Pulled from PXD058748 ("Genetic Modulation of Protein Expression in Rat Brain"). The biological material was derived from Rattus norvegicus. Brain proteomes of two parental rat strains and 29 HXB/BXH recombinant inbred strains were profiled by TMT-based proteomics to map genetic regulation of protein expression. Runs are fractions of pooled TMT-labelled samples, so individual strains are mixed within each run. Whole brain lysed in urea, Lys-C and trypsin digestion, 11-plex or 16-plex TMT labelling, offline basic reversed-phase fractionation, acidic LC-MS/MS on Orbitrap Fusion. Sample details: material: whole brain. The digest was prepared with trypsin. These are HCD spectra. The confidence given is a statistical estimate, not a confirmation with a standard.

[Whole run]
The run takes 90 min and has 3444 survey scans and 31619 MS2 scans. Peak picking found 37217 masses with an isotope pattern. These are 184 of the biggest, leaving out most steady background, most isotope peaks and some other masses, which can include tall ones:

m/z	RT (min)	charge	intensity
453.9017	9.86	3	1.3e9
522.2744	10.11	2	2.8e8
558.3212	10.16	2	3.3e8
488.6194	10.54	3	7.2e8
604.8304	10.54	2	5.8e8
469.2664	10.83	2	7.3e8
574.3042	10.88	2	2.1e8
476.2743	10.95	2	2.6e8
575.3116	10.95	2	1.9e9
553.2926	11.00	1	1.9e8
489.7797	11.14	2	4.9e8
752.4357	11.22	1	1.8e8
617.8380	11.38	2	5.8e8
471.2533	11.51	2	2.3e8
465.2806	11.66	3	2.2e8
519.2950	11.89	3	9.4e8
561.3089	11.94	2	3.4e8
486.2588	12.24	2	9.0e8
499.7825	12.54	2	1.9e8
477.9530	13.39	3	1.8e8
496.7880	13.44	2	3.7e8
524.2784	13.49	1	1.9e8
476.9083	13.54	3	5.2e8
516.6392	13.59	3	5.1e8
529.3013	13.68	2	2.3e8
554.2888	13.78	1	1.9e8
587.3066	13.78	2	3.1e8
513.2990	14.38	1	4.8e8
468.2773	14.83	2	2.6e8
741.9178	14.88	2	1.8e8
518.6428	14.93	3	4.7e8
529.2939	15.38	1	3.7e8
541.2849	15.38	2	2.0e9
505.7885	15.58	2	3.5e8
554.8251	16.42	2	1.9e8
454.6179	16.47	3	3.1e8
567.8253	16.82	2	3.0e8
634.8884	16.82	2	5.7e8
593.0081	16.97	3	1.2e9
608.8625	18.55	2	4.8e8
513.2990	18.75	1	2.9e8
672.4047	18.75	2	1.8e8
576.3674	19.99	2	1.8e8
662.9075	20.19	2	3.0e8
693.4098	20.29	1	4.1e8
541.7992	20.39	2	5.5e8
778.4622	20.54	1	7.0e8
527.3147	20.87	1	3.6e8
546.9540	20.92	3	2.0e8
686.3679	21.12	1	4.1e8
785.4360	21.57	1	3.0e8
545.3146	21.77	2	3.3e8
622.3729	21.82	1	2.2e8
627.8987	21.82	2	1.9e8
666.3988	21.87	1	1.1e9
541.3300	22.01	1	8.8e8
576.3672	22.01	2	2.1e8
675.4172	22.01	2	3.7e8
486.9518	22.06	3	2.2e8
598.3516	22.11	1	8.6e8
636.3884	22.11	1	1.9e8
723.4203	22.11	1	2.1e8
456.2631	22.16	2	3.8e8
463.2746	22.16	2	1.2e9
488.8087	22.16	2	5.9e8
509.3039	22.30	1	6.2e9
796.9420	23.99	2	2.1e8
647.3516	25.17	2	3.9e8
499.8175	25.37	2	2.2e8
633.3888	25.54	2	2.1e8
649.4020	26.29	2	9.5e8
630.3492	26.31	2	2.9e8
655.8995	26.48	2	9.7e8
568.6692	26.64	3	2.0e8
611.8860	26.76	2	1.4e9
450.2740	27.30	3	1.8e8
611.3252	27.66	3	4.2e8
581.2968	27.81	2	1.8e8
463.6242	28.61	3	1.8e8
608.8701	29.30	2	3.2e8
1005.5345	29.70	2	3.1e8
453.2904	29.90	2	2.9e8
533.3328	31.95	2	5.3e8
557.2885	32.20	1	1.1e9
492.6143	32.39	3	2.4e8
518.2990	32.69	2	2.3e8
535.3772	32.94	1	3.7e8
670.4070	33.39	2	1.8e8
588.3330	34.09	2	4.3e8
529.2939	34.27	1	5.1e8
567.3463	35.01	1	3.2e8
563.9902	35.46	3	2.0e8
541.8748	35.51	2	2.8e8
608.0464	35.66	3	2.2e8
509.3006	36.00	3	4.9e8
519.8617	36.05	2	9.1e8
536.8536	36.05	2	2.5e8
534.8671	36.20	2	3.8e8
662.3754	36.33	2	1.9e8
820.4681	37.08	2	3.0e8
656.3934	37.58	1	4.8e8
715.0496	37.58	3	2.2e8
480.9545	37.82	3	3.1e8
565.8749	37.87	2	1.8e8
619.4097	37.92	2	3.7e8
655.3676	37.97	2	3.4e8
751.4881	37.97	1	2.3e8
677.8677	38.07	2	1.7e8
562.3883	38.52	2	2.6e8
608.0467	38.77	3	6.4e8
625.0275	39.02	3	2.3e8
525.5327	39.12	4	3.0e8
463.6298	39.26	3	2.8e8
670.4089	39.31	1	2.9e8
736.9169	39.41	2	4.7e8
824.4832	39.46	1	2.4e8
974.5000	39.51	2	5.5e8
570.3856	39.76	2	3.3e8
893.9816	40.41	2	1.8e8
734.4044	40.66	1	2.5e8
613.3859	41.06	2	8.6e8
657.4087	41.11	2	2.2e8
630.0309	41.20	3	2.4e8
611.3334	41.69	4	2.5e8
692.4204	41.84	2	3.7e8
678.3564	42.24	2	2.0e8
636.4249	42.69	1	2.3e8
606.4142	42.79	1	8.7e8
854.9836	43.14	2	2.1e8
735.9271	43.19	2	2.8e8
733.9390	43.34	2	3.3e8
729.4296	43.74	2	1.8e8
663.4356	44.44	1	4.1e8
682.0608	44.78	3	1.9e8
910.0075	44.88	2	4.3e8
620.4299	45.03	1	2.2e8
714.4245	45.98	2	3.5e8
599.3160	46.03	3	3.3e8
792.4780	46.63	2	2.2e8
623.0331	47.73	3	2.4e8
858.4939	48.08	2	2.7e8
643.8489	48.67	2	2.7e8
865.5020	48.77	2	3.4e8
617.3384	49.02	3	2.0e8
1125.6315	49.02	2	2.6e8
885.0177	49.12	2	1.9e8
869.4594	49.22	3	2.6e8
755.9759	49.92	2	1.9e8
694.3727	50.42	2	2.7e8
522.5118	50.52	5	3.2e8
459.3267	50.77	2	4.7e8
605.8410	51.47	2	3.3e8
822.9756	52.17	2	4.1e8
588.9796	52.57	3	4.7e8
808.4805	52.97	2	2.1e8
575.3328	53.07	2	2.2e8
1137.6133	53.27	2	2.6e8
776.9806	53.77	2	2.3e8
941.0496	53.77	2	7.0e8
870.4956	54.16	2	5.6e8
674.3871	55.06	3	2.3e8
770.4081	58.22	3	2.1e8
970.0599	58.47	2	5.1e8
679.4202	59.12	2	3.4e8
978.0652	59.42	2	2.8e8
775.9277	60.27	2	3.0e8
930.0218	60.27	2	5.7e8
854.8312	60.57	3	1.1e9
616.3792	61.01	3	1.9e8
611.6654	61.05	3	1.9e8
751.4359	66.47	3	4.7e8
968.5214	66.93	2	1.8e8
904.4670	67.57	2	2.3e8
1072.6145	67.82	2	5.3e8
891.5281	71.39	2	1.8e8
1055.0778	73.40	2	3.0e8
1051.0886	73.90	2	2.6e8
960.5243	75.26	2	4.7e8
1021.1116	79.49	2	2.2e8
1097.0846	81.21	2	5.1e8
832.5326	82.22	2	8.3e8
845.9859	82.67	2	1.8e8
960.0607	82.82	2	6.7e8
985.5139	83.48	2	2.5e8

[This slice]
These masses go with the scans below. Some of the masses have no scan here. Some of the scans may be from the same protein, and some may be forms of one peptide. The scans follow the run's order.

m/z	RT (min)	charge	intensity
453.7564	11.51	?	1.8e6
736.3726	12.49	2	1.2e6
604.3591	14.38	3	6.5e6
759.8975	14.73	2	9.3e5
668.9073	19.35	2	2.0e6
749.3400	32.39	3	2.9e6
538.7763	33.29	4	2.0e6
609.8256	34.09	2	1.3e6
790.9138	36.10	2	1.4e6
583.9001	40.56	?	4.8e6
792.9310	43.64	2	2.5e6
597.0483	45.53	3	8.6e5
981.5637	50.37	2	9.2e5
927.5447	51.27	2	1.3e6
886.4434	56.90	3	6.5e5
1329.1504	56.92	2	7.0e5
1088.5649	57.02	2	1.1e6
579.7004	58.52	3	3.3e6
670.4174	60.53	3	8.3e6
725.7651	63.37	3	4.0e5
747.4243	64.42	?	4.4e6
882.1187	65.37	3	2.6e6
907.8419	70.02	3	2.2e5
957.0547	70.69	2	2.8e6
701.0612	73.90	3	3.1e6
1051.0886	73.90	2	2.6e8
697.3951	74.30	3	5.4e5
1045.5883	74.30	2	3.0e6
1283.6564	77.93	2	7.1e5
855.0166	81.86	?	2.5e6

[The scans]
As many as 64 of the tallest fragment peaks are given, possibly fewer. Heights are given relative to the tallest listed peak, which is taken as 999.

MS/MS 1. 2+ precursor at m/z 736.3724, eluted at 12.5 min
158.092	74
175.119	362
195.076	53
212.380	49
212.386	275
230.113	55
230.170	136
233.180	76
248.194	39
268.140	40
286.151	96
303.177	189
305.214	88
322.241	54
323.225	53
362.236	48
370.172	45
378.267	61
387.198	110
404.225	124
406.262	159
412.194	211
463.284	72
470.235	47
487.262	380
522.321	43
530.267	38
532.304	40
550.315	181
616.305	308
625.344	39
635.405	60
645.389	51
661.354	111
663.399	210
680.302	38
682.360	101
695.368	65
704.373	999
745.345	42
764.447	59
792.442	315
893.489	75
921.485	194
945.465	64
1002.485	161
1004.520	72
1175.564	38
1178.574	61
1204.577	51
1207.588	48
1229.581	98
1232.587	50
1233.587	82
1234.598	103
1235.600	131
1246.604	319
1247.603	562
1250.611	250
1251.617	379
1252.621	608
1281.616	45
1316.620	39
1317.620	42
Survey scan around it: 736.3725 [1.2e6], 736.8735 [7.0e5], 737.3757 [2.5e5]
Sequences that fit:
  [TMTpro]-TGSLEEM[Oxidation]TQR, probability 99%
Identified fragments:
704.373 → precursor-CH4SO(2+)
487.262 → y4-CH4SO
175.119 → y1
792.442 → b5
616.305 → y5-CH4SO
663.399 → b4
921.485 → b6
303.177 → y2
550.315 → b3
1002.485 → y9-CH4SO
406.262 → b1
404.225 → y3
387.198 → y3-NH3
286.151 → y2-NH3
305.214 → cleaved tag
893.489 → a6
158.092 → y1-NH3
463.284 → b2
1004.520 → b7-CH4SO
945.465 → y8-CH4SO
378.267 → a1
635.405 → a4
764.447 → a5
645.389 → b4-H2O
522.321 → a3
745.345 → y6-CH4SO
532.304 → b3-H2O
680.302 → y5

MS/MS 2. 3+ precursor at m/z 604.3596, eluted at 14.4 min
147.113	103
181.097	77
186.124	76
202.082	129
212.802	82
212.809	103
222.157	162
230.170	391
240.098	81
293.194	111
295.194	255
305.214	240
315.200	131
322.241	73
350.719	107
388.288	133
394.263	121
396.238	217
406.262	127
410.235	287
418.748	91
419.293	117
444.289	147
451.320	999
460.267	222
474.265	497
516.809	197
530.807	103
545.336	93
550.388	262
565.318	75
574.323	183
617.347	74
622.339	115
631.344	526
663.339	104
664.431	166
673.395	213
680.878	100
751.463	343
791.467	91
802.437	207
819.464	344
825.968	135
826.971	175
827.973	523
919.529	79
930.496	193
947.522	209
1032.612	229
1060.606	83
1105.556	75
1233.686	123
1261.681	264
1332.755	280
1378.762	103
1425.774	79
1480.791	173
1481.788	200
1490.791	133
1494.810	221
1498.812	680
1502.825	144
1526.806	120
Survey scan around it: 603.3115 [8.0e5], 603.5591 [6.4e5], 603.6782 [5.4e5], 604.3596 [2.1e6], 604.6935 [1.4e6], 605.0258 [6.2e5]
Sequences that fit:
  [TMTpro]-RTQEQISNVK[TMTpro], probability 99%
Identified fragments:
451.320 → y1
631.344 → b8(2+)
474.265 → b5(2+)
819.464 → b4
751.463 → y4
410.235 → b4(2+)
1332.755 → y9-H2O
1261.681 → b8
550.388 → y2
305.214 → cleaved tag
1032.612 → a6
673.395 → b3-NH3
947.522 → b5
802.437 → b4-NH3
930.496 → b5-NH3
574.323 → b7(2+)
664.431 → y3
202.082 → SN internal
1233.686 → a8
622.339 → b8-H2O(2+)
530.807 → b6(2+)
680.878 → b9(2+)
545.336 → b2-NH3
791.467 → a4
1060.606 → b6
919.529 → a5
565.318 → b7-H2O(2+)

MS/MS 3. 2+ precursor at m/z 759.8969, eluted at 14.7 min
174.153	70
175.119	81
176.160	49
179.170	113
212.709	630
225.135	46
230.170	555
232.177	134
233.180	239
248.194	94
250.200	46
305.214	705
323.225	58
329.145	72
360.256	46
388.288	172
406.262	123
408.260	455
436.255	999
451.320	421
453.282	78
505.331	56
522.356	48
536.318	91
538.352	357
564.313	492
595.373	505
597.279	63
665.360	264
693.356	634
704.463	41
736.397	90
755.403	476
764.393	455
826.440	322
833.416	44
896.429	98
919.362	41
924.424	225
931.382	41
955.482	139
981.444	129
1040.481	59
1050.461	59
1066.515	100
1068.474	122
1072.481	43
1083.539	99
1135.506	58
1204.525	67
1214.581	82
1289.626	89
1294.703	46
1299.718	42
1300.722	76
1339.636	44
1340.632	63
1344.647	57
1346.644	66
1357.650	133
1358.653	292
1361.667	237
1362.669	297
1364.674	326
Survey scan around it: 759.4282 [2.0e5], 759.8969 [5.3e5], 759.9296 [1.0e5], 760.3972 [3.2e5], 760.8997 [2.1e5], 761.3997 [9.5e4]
Sequences that fit:
  [TMTpro]-MQEAC[Carbamidomethyl]GSK[TMTpro], probability 99%
Identified fragments:
436.255 → b1
305.214 → cleaved tag
693.356 → b3
595.373 → y3
564.313 → b2
755.403 → y4
408.260 → a1
764.393 → b4
451.320 → y1
538.352 → y2
826.440 → y5
665.360 → a3
924.424 → b5
955.482 → y6
981.444 → b6
1068.474 → b7
1066.515 → y7-NH3
1083.539 → y7
896.429 → a5
536.318 → a2
736.397 → a4
329.145 → QEA internal
1050.461 → b7-H2O
1040.481 → a7

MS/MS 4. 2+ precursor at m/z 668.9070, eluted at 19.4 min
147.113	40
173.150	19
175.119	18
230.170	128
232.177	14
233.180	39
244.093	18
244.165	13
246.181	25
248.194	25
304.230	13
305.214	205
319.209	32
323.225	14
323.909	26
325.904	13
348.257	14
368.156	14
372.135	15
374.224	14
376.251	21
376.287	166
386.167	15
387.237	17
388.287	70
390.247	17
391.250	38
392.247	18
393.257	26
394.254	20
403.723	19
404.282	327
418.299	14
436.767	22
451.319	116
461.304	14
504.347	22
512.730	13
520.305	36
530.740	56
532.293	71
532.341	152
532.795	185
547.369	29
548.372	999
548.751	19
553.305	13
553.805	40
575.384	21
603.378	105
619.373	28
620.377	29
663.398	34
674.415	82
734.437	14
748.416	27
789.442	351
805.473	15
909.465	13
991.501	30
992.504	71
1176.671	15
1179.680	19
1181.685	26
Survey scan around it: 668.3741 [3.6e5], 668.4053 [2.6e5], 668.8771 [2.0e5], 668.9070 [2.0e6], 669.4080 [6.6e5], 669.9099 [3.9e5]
Sequences that fit:
  [TMTpro]-VQAADPK[TMTpro], probability 99%
Identified fragments:
548.372 → y2
789.442 → b5
404.282 → b1
305.214 → cleaved tag
376.287 → a1
532.341 → b2
451.319 → y1
603.378 → b3
674.415 → b4
663.398 → y3
504.347 → a2
575.384 → a3
386.167 → QAAD internal
805.473 → y5
734.437 → y4

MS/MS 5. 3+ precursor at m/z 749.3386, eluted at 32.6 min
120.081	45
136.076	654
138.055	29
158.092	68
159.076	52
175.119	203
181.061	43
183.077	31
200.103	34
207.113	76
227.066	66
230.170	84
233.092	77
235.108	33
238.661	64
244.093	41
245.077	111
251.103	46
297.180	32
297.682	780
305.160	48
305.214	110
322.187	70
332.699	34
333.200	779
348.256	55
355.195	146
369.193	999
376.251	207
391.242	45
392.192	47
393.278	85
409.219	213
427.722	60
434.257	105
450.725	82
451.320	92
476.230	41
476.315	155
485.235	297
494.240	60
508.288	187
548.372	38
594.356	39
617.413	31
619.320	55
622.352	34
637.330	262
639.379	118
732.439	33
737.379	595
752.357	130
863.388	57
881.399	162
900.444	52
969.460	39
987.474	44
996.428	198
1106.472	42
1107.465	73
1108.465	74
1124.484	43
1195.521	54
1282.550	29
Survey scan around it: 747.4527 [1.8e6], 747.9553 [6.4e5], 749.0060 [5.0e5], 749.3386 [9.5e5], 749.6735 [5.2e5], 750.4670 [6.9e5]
Sequences that fit:
  [TMTpro]-AM[Oxidation]YDYSAQDEDEVSFR, probability 90%
Identified fragments:
136.076 → immonium Y
737.379 → b4-CH4SO
637.330 → y5
409.219 → y3
376.251 → b1
175.119 → y1
996.428 → y8
508.288 → y4
881.399 → y7
752.357 → y6
305.214 → cleaved tag
1108.465 → y9-NH3+i
1107.465 → y9-NH3
322.187 → y2
158.092 → y1-NH3
863.388 → y7-H2O
619.320 → y5-H2O
348.256 → a1
1195.521 → y10
900.444 → b5-CH4SO
305.160 → y2-NH3
392.192 → y3-NH3
120.081 → immonium F
987.474 → b6-CH4SO
1124.484 → y9
1106.472 → y9-H2O
622.352 → b3-CH4SO
1282.550 → y11

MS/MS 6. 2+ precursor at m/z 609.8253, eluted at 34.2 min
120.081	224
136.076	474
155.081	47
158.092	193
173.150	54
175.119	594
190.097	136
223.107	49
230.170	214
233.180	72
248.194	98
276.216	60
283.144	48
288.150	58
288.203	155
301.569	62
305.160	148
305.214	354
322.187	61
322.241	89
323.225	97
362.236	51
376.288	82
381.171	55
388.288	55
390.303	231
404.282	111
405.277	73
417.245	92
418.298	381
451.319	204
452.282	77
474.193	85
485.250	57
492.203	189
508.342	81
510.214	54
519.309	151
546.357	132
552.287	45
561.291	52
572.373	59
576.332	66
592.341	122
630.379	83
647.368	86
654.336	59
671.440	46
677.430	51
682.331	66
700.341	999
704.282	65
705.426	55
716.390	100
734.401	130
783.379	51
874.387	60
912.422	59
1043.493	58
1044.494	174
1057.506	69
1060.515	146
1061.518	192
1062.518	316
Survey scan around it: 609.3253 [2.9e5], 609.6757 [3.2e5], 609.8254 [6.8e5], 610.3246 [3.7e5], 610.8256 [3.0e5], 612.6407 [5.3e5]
Sequences that fit:
  [TMTpro]-VDGASYFR, probability 99%
Identified fragments:
700.341 → y6
175.119 → y1
136.076 → immonium Y
305.214 → cleaved tag
120.081 → immonium F
158.092 → y1-NH3
519.309 → b2
305.160 → y2-NH3
734.401 → b5
404.282 → b1
716.390 → b5-H2O
647.368 → b4
376.288 → a1
576.332 → b3
682.331 → y6-H2O
322.187 → y2
485.250 → y3

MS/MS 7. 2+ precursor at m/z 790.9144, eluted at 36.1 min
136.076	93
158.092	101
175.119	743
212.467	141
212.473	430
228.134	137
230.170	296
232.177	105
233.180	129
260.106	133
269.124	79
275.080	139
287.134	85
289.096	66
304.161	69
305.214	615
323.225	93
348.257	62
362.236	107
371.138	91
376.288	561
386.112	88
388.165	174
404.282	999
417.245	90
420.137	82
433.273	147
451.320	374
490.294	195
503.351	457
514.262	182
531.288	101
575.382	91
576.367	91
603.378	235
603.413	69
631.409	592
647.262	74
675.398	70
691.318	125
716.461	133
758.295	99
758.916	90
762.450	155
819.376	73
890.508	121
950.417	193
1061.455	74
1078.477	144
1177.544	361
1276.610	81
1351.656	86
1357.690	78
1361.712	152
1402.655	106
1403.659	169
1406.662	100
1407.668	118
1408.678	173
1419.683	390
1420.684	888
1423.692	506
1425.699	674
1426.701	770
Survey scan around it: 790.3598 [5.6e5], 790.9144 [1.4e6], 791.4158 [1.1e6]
Sequences that fit:
  [TMTpro]-VVQMQC[Carbamidomethyl]NLER, probability 99%
Identified fragments:
404.282 → b1
175.119 → y1
305.214 → cleaved tag
631.409 → b3
376.288 → a1
503.351 → b2
1177.544 → y9
950.417 → y7
514.262 → y4-NH3
388.165 → QMQ internal
762.450 → b4
1078.477 → y8
691.318 → y5
890.508 → b5
158.092 → y1-NH3
531.288 → y4
417.245 → y3
287.134 → y2-NH3
420.137 → MQC[Carbamidomethyl] internal
1061.455 → y8-NH3
819.376 → y6
304.161 → y2
603.413 → a3

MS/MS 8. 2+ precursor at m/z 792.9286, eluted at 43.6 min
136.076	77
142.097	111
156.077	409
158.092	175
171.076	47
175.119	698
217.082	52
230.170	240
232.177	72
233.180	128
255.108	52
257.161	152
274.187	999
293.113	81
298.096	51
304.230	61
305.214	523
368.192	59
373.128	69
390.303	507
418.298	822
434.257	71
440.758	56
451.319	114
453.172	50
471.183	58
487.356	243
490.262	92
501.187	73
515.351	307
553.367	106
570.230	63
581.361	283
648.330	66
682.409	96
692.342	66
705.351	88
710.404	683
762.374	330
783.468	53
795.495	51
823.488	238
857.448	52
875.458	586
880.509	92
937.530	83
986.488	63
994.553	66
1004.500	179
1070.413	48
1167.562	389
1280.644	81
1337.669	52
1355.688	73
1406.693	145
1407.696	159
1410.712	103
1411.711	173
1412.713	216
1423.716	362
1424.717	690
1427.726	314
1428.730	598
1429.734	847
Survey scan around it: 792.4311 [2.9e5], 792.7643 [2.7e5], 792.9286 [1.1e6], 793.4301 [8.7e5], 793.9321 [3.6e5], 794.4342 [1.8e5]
Sequences that fit:
  [TMTpro]-LYEIGGGTSEVR, probability 99%
Identified fragments:
274.187 → y2
418.298 → b1
175.119 → y1
710.404 → b3
875.458 → y9
305.214 → cleaved tag
390.303 → a1
1167.562 → y11
762.374 → y8
581.361 → b2
823.488 → b4
1004.500 → y10
158.092 → y1-NH3
257.161 → y2-NH3
553.367 → a2
682.409 → a3
880.509 → b5
490.262 → y4
705.351 → y7
937.530 → b6
293.113 → YE internal
136.076 → immonium Y
994.553 → b7
648.330 → y6
986.488 → y10-H2O
857.448 → y9-H2O
217.082 → SE internal
795.495 → a4

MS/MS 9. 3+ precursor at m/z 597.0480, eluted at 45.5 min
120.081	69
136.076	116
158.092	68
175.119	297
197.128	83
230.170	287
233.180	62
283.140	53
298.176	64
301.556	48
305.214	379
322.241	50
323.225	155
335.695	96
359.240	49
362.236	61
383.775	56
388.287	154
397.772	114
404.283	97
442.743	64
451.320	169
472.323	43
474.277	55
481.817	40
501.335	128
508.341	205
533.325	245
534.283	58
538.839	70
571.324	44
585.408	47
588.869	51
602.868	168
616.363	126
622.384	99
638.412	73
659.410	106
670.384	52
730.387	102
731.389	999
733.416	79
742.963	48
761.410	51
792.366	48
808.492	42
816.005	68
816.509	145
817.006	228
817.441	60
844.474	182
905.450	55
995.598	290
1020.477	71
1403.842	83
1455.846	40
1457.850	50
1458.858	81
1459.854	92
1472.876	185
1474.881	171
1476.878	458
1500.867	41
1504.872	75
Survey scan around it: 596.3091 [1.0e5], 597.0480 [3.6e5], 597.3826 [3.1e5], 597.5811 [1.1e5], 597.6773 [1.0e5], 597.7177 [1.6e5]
Sequences that fit:
  [TMTpro]-GK[TMTpro]PANQLLALR, probability 99%
Identified fragments:
305.214 → cleaved tag
175.119 → y1
995.598 → y9
602.868 → b6(2+)
397.772 → b2(2+)
659.410 → b7(2+)
538.839 → b5(2+)
158.092 → y1-NH3
362.236 → b1
359.240 → y3
742.963 → b9-NH3(2+)
585.408 → y5
472.323 → y4
481.817 → b4(2+)

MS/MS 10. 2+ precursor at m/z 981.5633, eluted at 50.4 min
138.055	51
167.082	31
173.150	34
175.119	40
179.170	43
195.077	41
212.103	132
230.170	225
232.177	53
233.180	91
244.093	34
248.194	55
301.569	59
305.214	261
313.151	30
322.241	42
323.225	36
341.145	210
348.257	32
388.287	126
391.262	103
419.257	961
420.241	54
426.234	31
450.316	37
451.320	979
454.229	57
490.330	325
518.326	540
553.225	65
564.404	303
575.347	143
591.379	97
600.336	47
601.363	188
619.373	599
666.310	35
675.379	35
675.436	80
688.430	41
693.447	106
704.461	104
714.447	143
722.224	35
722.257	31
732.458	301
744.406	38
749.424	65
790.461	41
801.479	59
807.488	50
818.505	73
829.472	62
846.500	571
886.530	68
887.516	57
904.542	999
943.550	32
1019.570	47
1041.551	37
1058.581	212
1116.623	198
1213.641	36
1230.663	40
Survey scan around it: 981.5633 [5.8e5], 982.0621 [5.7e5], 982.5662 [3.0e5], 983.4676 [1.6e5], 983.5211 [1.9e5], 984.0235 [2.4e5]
Sequences that fit:
  [TMTpro]-NVTLNPDPNEIK[TMTpro], probability 99%
Identified fragments:
904.542 → y5
451.320 → y1
419.257 → b1
619.373 → b3
846.500 → b5
518.326 → b2
490.330 → a2
564.404 → y2
732.458 → b4
305.214 → cleaved tag
1058.581 → b7
341.145 → PNE internal
1116.623 → y7
601.363 → b3-H2O
714.447 → b4-H2O
212.103 → NP internal
693.447 → y3
704.461 → a4
391.262 → a1
591.379 → a3
675.436 → y3-H2O
818.505 → a5
886.530 → y5-H2O
553.225 → PDPNE internal
829.472 → b5-NH3
887.516 → y5-NH3
454.229 → PNEI internal
807.488 → y4
1019.570 → y6
790.461 → y4-NH3
1230.663 → y8
1041.551 → b7-NH3
1213.641 → y8-NH3
666.310 → PDPNEI internal
244.093 → NE internal
943.550 → b6
426.234 → TLNP internal

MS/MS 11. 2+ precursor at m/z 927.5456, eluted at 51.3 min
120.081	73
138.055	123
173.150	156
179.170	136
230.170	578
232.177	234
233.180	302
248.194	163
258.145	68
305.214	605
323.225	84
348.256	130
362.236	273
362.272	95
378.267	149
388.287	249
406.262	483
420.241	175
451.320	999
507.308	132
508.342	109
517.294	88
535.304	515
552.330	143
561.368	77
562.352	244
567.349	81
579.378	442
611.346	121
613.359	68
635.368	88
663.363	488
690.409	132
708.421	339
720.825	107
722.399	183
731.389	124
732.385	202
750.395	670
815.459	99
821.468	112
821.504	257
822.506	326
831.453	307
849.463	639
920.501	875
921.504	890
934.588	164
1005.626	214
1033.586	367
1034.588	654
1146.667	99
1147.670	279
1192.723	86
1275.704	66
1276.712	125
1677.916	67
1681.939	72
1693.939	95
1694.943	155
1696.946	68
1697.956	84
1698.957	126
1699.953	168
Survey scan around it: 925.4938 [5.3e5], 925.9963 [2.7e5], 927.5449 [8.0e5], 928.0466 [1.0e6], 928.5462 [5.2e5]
Sequences that fit:
  [TMTpro]-TEQSVALLEQK[TMTpro], probability 99%
Identified fragments:
451.320 → y1
921.504 → b6+i
920.501 → b6
750.395 → b4
849.463 → b5
305.214 → cleaved tag
535.304 → b2
663.363 → b3
406.262 → b1
579.378 → y2
1033.586 → b7
708.421 → y3
831.453 → b5-H2O
821.504 → y4
562.352 → y2-NH3
1005.626 → y6
732.385 → b4-H2O
722.399 → a4
934.588 → y5
378.267 → a1
507.308 → a2
690.409 → y3-H2O
821.468 → a5
1146.667 → b8
517.294 → b2-H2O
635.368 → a3
561.368 → y2-H2O
258.145 → SVA internal
1275.704 → b9

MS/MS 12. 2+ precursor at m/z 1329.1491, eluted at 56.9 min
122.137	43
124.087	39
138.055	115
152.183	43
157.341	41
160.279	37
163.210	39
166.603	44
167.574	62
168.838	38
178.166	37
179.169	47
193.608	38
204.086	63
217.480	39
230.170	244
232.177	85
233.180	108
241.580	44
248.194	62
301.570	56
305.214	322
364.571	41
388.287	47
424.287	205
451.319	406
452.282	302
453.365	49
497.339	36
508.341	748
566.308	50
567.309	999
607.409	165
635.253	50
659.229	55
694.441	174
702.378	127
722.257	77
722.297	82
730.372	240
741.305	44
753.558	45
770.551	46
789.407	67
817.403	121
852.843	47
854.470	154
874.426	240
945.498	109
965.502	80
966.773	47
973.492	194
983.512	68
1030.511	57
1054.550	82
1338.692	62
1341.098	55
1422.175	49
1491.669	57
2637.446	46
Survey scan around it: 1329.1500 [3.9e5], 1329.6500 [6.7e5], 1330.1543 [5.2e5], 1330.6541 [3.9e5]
Sequences that fit:
  [TMTpro]-FDYSGVGSSDGNLAEC[Carbamidomethyl]SVGK[TMTpro], probability 99%
Identified fragments:
567.309 → b2
508.341 → y2
451.319 → y1
305.214 → cleaved tag
452.282 → b1
874.426 → b5
730.372 → b3
424.287 → a1
973.492 → b6
694.441 → y4
607.409 → y3
854.470 → y5
702.378 → a3
817.403 → b4
945.498 → a6
1054.550 → y7
965.502 → y6-H2O
983.512 → y6
789.407 → a4
1338.692 → y10
1030.511 → b7

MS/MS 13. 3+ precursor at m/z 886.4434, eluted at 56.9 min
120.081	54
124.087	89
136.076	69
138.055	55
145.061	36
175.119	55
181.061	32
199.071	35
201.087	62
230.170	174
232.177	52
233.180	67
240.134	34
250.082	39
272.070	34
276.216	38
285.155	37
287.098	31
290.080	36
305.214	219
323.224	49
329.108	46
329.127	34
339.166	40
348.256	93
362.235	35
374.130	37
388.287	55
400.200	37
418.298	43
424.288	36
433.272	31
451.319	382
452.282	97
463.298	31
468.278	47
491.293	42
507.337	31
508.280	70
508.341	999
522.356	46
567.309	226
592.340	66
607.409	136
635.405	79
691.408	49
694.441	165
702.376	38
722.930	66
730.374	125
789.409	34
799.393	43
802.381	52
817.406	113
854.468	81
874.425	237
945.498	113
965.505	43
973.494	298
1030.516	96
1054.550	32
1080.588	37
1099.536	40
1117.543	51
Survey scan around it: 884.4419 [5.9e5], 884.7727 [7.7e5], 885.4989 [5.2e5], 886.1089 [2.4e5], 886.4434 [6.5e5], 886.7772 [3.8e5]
Same neutral mass as scan 12, at another charge and at about the same time. Recurring here: that scan's b6, b7, y1, y2, y3, y4, y5 and y7.
Sequences that fit:
  [TMTpro]-FDYSGVGSSDGNLAEC[Carbamidomethyl]SVGK[TMTpro], probability 90%
Identified fragments:
508.341 → y2
451.319 → y1
973.494 → b6
874.425 → b5
567.309 → b2
305.214 → cleaved tag
694.441 → y4
607.409 → y3
730.374 → b3
945.498 → a6
817.406 → b4
452.282 → b1
1030.516 → b7
854.468 → y5
136.076 → immonium Y
201.087 → AE internal
120.081 → immonium F
1117.543 → b8
799.393 → b4-H2O
965.505 → y6-H2O
1099.536 → b8-H2O
702.376 → a3
374.130 → SDGN internal
285.155 → GNL internal
424.288 → a1
145.061 → SG internal
290.080 → EC[Carbamidomethyl] internal
272.070 → EC[Carbamidomethyl]-H2O internal
789.409 → a4
1054.550 → y7
287.098 → DGN internal

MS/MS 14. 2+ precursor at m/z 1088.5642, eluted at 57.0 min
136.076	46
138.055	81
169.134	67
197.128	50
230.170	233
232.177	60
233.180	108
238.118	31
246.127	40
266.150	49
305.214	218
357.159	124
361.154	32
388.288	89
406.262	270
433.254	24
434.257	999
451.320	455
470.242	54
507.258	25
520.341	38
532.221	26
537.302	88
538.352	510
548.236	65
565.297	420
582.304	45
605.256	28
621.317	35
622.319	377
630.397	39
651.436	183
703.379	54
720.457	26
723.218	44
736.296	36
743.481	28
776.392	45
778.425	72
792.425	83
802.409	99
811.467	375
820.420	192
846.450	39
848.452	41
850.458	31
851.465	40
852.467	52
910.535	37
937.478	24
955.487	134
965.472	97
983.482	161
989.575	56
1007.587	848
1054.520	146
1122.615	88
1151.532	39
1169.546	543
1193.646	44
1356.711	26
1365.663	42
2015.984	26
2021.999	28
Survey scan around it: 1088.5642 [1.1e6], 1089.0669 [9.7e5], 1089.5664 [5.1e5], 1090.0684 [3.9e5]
Sequences that fit:
  [TMTpro]-EMGPTYADPVC[Carbamidomethyl]LSK[TMTpro], probability 99%
Identified fragments:
434.257 → b1
1007.587 → y6
1169.546 → b8
538.352 → y2
451.320 → y1
565.297 → b2
622.319 → b3
811.467 → y4
406.262 → a1
305.214 → cleaved tag
820.420 → b5
651.436 → y3
983.482 → b6
1054.520 → b7
955.487 → a6
357.159 → PVC[Carbamidomethyl] internal
802.409 → b5-H2O
965.472 → b6-H2O
1122.615 → y7
537.302 → a2
792.425 → a5
169.134 → PV-CO internal
548.236 → PTYAD internal
989.575 → y6-H2O
470.242 → PVC[Carbamidomethyl]L internal
197.128 → PV internal
136.076 → immonium Y
1193.646 → y8
1365.663 → b10
1151.532 → b8-H2O
520.341 → y2-H2O
910.535 → y5
361.154 → C[Carbamidomethyl]LS internal
1356.711 → y9

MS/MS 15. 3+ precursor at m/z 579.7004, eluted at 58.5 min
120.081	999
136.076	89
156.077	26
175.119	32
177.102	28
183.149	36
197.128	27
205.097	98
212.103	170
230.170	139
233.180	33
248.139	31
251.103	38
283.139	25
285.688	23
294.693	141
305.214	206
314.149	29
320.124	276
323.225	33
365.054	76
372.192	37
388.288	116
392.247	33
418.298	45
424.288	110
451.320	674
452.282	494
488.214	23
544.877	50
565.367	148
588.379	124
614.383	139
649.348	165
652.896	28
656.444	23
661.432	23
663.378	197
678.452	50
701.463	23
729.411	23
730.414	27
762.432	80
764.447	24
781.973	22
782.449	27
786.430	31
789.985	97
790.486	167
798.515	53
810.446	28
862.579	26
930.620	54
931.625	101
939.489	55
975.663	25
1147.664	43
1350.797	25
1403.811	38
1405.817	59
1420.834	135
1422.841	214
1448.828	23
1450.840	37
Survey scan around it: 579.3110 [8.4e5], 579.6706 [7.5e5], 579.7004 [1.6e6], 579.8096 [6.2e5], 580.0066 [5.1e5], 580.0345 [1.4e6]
Sequences that fit:
  [TMTpro]-SAADIIALARK[TMTpro], probability 99%
Identified fragments:
451.320 → y1
305.214 → cleaved tag
649.348 → b4
762.432 → b5
678.452 → y3
544.877 → y7(2+)
392.247 → b1
862.579 → y5
975.663 → y6
661.432 → y3-NH3

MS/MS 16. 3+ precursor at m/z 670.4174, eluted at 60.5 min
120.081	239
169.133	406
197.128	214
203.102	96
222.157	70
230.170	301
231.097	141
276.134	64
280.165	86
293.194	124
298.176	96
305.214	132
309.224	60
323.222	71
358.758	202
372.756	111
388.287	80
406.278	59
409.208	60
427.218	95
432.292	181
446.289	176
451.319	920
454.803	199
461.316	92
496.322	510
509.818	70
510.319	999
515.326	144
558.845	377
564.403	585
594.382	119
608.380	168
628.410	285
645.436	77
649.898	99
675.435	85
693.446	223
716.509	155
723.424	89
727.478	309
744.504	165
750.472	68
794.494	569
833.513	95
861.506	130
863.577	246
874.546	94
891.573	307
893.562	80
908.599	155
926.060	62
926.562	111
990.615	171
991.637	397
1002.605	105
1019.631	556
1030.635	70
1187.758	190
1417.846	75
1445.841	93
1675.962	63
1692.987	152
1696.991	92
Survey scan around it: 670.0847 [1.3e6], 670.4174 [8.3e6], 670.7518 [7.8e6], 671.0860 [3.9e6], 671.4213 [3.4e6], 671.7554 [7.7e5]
Sequences that fit:
  [TMTpro]-RALVFQPVTELK[TMTpro], probability 99%
Identified fragments:
510.319 → b6(2+)
451.319 → y1
564.403 → y2
794.494 → y4
1019.631 → b6
169.133 → PV-CO internal
991.637 → a6
558.845 → b7(2+)
727.478 → b4-NH3
891.573 → b5
628.410 → b3-NH3
863.577 → a5
120.081 → immonium F
693.446 → y3
197.128 → PV internal
446.289 → b5(2+)
990.615 → y6
608.380 → b8(2+)
744.504 → b4
716.509 → a4
515.326 → b2-NH3
231.097 → TE internal
305.214 → cleaved tag
372.756 → b4(2+)
1002.605 → b6-NH3
649.898 → b9-H2O(2+)
203.102 → TE-CO internal
298.176 → PVT internal
427.218 → PVTE internal
874.546 → b5-NH3
1445.841 → b10
461.316 → b1
723.424 → b10(2+)
280.165 → PVT-H2O internal
675.435 → y3-H2O
893.562 → y5
645.436 → b3
1417.846 → a10
323.222 → b3(2+)
276.134 → FQ internal

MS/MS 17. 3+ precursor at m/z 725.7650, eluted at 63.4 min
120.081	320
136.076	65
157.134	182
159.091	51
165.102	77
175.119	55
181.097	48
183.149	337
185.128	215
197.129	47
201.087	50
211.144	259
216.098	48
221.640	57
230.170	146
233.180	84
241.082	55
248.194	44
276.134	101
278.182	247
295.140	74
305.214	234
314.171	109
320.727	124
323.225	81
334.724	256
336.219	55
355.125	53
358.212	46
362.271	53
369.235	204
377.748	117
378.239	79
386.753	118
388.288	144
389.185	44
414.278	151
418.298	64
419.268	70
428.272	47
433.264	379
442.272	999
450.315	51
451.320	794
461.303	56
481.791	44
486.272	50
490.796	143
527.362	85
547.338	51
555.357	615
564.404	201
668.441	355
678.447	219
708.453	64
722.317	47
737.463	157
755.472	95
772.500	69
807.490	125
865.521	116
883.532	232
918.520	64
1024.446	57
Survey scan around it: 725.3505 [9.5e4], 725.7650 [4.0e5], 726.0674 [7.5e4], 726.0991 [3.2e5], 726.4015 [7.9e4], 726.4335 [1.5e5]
Sequences that fit:
  [TMTpro]-HLLSQPLFQENLK[TMTpro], probability 99%
Identified fragments:
442.272 → b1
451.320 → y1
555.357 → b2
433.264 → b5-H2O(2+)
668.441 → b3
183.149 → PL-CO internal
120.081 → immonium F
211.144 → PL internal
334.724 → b3(2+)
278.182 → b2(2+)
305.214 → cleaved tag
883.532 → b5
678.447 → y3
369.235 → b4-H2O(2+)
564.404 → y2
737.463 → b4-H2O
414.278 → a1
490.796 → b6(2+)
807.490 → y4
865.521 → b5-H2O
276.134 → FQ internal
755.472 → b4
527.362 → a2
378.239 → b4(2+)
918.520 → y5-NH3
221.640 → b1(2+)
547.338 → b7(2+)
486.272 → QPLF internal
216.098 → SQ internal
358.212 → PLF internal
481.791 → b6-H2O(2+)

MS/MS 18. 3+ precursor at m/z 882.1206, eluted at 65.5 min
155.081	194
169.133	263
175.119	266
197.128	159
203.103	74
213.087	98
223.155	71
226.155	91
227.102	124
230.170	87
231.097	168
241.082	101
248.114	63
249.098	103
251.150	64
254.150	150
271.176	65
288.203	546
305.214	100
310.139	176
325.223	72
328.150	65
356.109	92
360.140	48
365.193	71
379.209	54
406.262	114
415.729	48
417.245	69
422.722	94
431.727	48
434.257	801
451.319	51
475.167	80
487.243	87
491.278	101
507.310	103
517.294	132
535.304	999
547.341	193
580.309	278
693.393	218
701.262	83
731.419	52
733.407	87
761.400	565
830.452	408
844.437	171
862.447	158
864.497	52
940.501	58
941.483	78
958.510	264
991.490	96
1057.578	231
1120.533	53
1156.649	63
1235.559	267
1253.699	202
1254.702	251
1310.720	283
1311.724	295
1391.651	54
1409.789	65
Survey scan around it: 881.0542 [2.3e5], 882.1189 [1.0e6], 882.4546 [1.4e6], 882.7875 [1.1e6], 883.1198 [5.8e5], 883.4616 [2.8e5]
Sequences that fit:
  [TMTpro]-ETPETEEDVGPVVQHIYELR, probability 99%
Identified fragments:
535.304 → b2
434.257 → b1
761.400 → b4
288.203 → y2
830.452 → y6
1311.724 → y11+i
1310.720 → y11
580.309 → y4
1235.559 → b8
175.119 → y1
958.510 → y7
169.133 → PV-CO internal
1254.702 → y10+i
1057.578 → y8
693.393 → y5
1253.699 → y10
155.081 → GP internal
310.139 → TPE-H2O internal
844.437 → b5-H2O
231.097 → ET internal
197.128 → PV internal
862.447 → b5
254.150 → VGP internal
517.294 → b2-H2O
227.102 → PE internal
406.262 → a1
507.310 → a2
305.214 → cleaved tag
213.087 → ET-H2O internal
991.490 → b6
733.407 → a4
701.262 → PETEED internal
475.167 → TEED internal
941.483 → y7-NH3
203.103 → ET-CO internal
365.193 → VQH internal
223.155 → HI-CO internal
417.245 → y3
1409.789 → y12
328.150 → TPE internal
271.176 → y2-NH3
251.150 → HI internal
1156.649 → y9
940.501 → y7-H2O
379.209 → QHI internal
1391.651 → b10
1120.533 → b7
415.729 → y6(2+)
360.140 → ETE internal

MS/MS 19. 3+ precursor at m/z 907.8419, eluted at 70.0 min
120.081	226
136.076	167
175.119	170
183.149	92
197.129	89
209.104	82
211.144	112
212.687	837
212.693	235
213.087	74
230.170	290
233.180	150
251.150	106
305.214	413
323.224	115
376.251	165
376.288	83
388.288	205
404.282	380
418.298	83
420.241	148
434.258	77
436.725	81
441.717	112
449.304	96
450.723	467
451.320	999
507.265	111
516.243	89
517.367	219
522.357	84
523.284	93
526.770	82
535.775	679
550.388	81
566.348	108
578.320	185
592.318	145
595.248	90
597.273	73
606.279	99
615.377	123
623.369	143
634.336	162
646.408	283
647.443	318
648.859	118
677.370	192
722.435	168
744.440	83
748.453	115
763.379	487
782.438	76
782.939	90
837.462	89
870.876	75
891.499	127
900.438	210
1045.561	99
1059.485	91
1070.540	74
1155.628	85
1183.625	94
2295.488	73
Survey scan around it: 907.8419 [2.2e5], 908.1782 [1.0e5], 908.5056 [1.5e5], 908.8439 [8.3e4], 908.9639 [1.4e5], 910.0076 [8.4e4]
Sequences that fit:
  [TMTpro]-AEEEHLGILGPLIHADVGDK[TMTpro], probability 99%
Identified fragments:
451.320 → y1
535.775 → b7(2+)
763.379 → b4
450.723 → b5(2+)
305.214 → cleaved tag
900.438 → b5
677.370 → b10(2+)
722.435 → y4
376.251 → b1
634.336 → b3
592.318 → b8(2+)
623.369 → y3
648.859 → b9(2+)
441.717 → b5-H2O(2+)
211.144 → PL internal
507.265 → b6(2+)
566.348 → y2
251.150 → HL internal
1045.561 → y7
1183.625 → b8
523.284 → y7(2+)
183.149 → PL-CO internal
782.939 → b12(2+)+i
837.462 → y5
1155.628 → a8
209.104 → HA internal
526.770 → b7-H2O(2+)
782.438 → b12(2+)
1070.540 → b7

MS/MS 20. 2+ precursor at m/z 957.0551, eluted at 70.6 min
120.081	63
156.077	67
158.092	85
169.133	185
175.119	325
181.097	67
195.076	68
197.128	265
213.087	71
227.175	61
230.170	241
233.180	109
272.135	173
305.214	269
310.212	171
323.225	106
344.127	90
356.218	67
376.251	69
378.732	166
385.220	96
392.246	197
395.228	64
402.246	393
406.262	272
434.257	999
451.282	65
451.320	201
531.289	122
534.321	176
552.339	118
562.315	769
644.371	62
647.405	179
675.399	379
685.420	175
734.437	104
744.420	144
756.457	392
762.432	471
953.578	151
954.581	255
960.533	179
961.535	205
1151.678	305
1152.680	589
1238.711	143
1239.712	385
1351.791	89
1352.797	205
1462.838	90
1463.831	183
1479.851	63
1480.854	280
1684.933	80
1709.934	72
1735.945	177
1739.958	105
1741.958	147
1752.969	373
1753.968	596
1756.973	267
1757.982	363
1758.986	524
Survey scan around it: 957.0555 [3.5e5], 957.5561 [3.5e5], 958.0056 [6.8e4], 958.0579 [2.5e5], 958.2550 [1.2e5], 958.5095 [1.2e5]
Sequences that fit:
  [TMTpro]-EQLSPTPVLLEINR, probability 99%
Identified fragments:
434.257 → b1
562.315 → b2
762.432 → b4
402.246 → y3
675.399 → b3
175.119 → y1
1151.678 → y10
406.262 → a1
305.214 → cleaved tag
197.128 → PV internal
961.535 → b6+i
169.133 → PV-CO internal
647.405 → a3
960.533 → b6
534.321 → a2
272.135 → y2-NH3
310.212 → PVL internal
953.578 → y8
744.420 → b4-H2O
1238.711 → y11
531.289 → y4
552.339 → PVLLE internal
734.437 → a4
385.220 → y3-NH3
1462.838 → y13-NH3
1351.791 → y12
158.092 → y1-NH3
356.218 → LLE internal
395.228 → PTPV internal
1479.851 → y13
644.371 → y5
227.175 → LL internal

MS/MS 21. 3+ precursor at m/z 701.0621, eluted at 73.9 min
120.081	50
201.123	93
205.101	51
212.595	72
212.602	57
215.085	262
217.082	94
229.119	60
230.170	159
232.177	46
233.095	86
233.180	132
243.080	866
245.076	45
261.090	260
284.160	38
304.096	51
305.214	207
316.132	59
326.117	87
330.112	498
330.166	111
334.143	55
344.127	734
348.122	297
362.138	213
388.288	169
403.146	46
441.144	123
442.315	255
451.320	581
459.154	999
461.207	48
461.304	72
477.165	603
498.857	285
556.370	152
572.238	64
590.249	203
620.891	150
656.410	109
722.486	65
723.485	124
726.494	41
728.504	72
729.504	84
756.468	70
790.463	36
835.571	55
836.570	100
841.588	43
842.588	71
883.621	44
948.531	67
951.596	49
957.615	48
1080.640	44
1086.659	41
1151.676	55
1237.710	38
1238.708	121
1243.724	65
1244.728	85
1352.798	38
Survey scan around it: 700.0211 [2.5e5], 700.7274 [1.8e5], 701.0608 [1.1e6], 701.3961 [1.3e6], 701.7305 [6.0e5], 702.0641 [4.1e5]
Sequences that fit:
  [Acetyl]-SMTDLLSAEDIK[TMTpro]K[TMTpro], probability 99%
Identified fragments:
459.154 → b4-H2O
243.080 → b2-H2O
344.127 → b3-H2O
477.165 → b4
451.320 → y1
330.112 → MTD-H2O internal
348.122 → MTD internal
498.857 → y3(2+)
261.090 → b2
442.315 → y2(2+)
362.138 → b3
305.214 → cleaved tag
590.249 → b5
556.370 → y4(2+)
620.891 → y5(2+)
330.166 → TDL internal
656.410 → y6(2+)
217.082 → TD internal
201.123 → LS internal
233.095 → a2
756.468 → y8(2+)
572.238 → b5-H2O
229.119 → DL internal
334.143 → a3
461.207 → MTDL internal
403.146 → SAED internal
245.076 → ED internal
883.621 → y2
790.463 → EDIK[TMTpro] internal

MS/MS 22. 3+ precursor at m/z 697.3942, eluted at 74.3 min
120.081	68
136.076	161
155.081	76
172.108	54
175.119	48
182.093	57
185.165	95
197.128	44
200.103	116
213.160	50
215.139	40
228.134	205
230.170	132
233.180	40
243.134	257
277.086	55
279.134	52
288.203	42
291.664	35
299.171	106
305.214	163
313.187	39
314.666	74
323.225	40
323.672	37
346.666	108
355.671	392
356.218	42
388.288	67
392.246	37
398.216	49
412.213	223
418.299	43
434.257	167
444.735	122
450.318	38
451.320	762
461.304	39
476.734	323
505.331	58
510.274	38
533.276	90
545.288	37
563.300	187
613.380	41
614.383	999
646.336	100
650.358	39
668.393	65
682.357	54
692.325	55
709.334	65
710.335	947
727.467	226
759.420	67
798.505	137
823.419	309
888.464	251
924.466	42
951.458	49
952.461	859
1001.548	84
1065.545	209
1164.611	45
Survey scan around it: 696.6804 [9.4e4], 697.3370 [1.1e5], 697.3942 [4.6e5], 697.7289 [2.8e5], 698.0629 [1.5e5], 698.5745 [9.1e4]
Sequences that fit:
  [TMTpro]-EEM[Oxidation]LEIVQAIYK[TMTpro], probability 99%
Identified fragments:
614.383 → y2
710.335 → b3
952.461 → b5
451.320 → y1
823.419 → b4
243.134 → LE internal
888.464 → b5-CH4SO
727.467 → y3
1065.545 → b6
228.134 → VQ internal
563.300 → b2
434.257 → b1
305.214 → cleaved tag
136.076 → immonium Y
798.505 → y4
200.103 → QA internal
299.171 → VQA internal
646.336 → b3-CH4SO
185.165 → IV-CO internal
1001.548 → b6-CH4SO
759.420 → b4-CH4SO
692.325 → b3-H2O
277.086 → EM[Oxidation] internal
172.108 → QA-CO internal
213.160 → IV internal
1164.611 → b7
356.218 → LEI internal
924.466 → a5
215.139 → LE-CO internal
313.187 → QAI internal
545.288 → b2-H2O

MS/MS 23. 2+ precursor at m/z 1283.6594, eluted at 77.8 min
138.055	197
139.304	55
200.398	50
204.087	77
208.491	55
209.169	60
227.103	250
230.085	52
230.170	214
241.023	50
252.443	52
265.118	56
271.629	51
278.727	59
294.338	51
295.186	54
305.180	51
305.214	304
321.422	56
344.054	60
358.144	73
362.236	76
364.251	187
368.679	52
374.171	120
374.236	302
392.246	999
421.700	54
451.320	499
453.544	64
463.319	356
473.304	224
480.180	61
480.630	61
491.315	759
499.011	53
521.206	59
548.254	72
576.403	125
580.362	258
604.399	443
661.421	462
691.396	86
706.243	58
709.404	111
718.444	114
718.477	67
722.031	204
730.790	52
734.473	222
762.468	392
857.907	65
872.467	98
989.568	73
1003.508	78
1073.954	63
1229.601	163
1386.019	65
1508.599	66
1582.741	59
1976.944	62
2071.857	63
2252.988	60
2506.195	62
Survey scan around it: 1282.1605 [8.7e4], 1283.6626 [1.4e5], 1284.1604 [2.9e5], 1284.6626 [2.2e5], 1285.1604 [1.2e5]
Sequences that fit:
  [TMTpro]-SVIGTPEFMAPEMYEEK[TMTpro], probability 99%
Identified fragments:
392.246 → b1
491.315 → b2
451.320 → y1
661.421 → b4
604.399 → b3
762.468 → b5
463.319 → a2
305.214 → cleaved tag
580.362 → y2
227.103 → PE internal
473.304 → b2-H2O
734.473 → a5
364.251 → a1
1229.601 → y7
576.403 → a3
374.171 → PEF internal
709.404 → y3
872.467 → y4
691.396 → y3-H2O
1003.508 → y5
358.144 → PEM internal
521.206 → PEMY internal

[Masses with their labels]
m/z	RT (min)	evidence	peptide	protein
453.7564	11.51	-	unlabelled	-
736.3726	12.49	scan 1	[TMTpro]-TGSLEEM[Oxidation]TQR	Macf1
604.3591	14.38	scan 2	[TMTpro]-RTQEQISNVK[TMTpro]	Nebl
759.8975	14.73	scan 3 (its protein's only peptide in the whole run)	[TMTpro]-MQEAC[Carbamidomethyl]GSK[TMTpro]	Rasa3 (rests on one peptide)
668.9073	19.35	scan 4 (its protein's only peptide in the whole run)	[TMTpro]-VQAADPK[TMTpro]	Gatc (rests on one peptide)
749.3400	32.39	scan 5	[TMTpro]-AM[Oxidation]YDYSAQDEDEVSFR	Nebl
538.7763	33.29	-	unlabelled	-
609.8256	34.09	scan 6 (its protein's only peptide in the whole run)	[TMTpro]-VDGASYFR	Cacna1e (rests on one peptide)
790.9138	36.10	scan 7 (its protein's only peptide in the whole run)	[TMTpro]-VVQMQC[Carbamidomethyl]NLER	Nrbp2 (rests on one peptide)
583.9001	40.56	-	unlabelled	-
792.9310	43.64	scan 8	[TMTpro]-LYEIGGGTSEVR	Ivd
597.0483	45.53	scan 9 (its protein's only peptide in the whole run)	[TMTpro]-GK[TMTpro]PANQLLALR	Plaa (rests on one peptide)
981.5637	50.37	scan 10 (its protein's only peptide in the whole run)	[TMTpro]-NVTLNPDPNEIK[TMTpro]	Idi1 (rests on one peptide)
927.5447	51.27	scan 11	[TMTpro]-TEQSVALLEQK[TMTpro]	Macf1
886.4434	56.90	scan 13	[TMTpro]-FDYSGVGSSDGNLAEC[Carbamidomethyl]SVGK[TMTpro]	Abhd10
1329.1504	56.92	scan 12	[TMTpro]-FDYSGVGSSDGNLAEC[Carbamidomethyl]SVGK[TMTpro]	Abhd10
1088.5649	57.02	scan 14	[TMTpro]-EMGPTYADPVC[Carbamidomethyl]LSK[TMTpro]	Ceruloplasmin (A0A8I6A708)
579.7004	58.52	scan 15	[TMTpro]-SAADIIALARK[TMTpro]	Crmp1
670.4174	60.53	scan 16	[TMTpro]-RALVFQPVTELK[TMTpro]	Pfkm
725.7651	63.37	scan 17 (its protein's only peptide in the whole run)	[TMTpro]-HLLSQPLFQENLK[TMTpro]	Ddx24 (rests on one peptide)
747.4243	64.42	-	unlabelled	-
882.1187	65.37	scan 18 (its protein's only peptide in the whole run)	[TMTpro]-ETPETEEDVGPVVQHIYELR	Itgav (rests on one peptide)
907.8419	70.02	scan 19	[TMTpro]-AEEEHLGILGPLIHADVGDK[TMTpro]	Ceruloplasmin (A0A8I6A708)
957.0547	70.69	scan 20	[TMTpro]-EQLSPTPVLLEINR	Astn2
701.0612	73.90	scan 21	[Acetyl]-SMTDLLSAEDIK[TMTpro]K[TMTpro]	Pvalb
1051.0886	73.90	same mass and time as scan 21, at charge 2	[Acetyl]-SMTDLLSAEDIK[TMTpro]K[TMTpro]	Pvalb
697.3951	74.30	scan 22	[TMTpro]-EEM[Oxidation]LEIVQAIYK[TMTpro]	Hpca
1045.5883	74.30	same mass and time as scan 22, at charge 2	[TMTpro]-EEM[Oxidation]LEIVQAIYK[TMTpro]	Hpca
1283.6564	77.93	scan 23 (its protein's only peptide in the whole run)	[TMTpro]-SVIGTPEFMAPEMYEEK[TMTpro]	Wnk1 (or a close relative) (rests on one peptide)
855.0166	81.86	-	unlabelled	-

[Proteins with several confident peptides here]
- Scans 1 and 11: 2 peptides of Microtubule-actin cross-linking factor 1 (Macf1, D3ZHV2). These scans cover residues 2940-2949 and 4454-4464 of its 5430 residues.
- Scans 2 and 5: 2 peptides of Lasp-2 (Nebl, A6JM82). These scans cover residues 112-121 and 217-232 of its 270 residues.
- Scans 14 and 19: 2 peptides of Ceruloplasmin (Cp, A0A8I6A708). These scans cover residues 518-531 and 794-813 of its 1084 residues.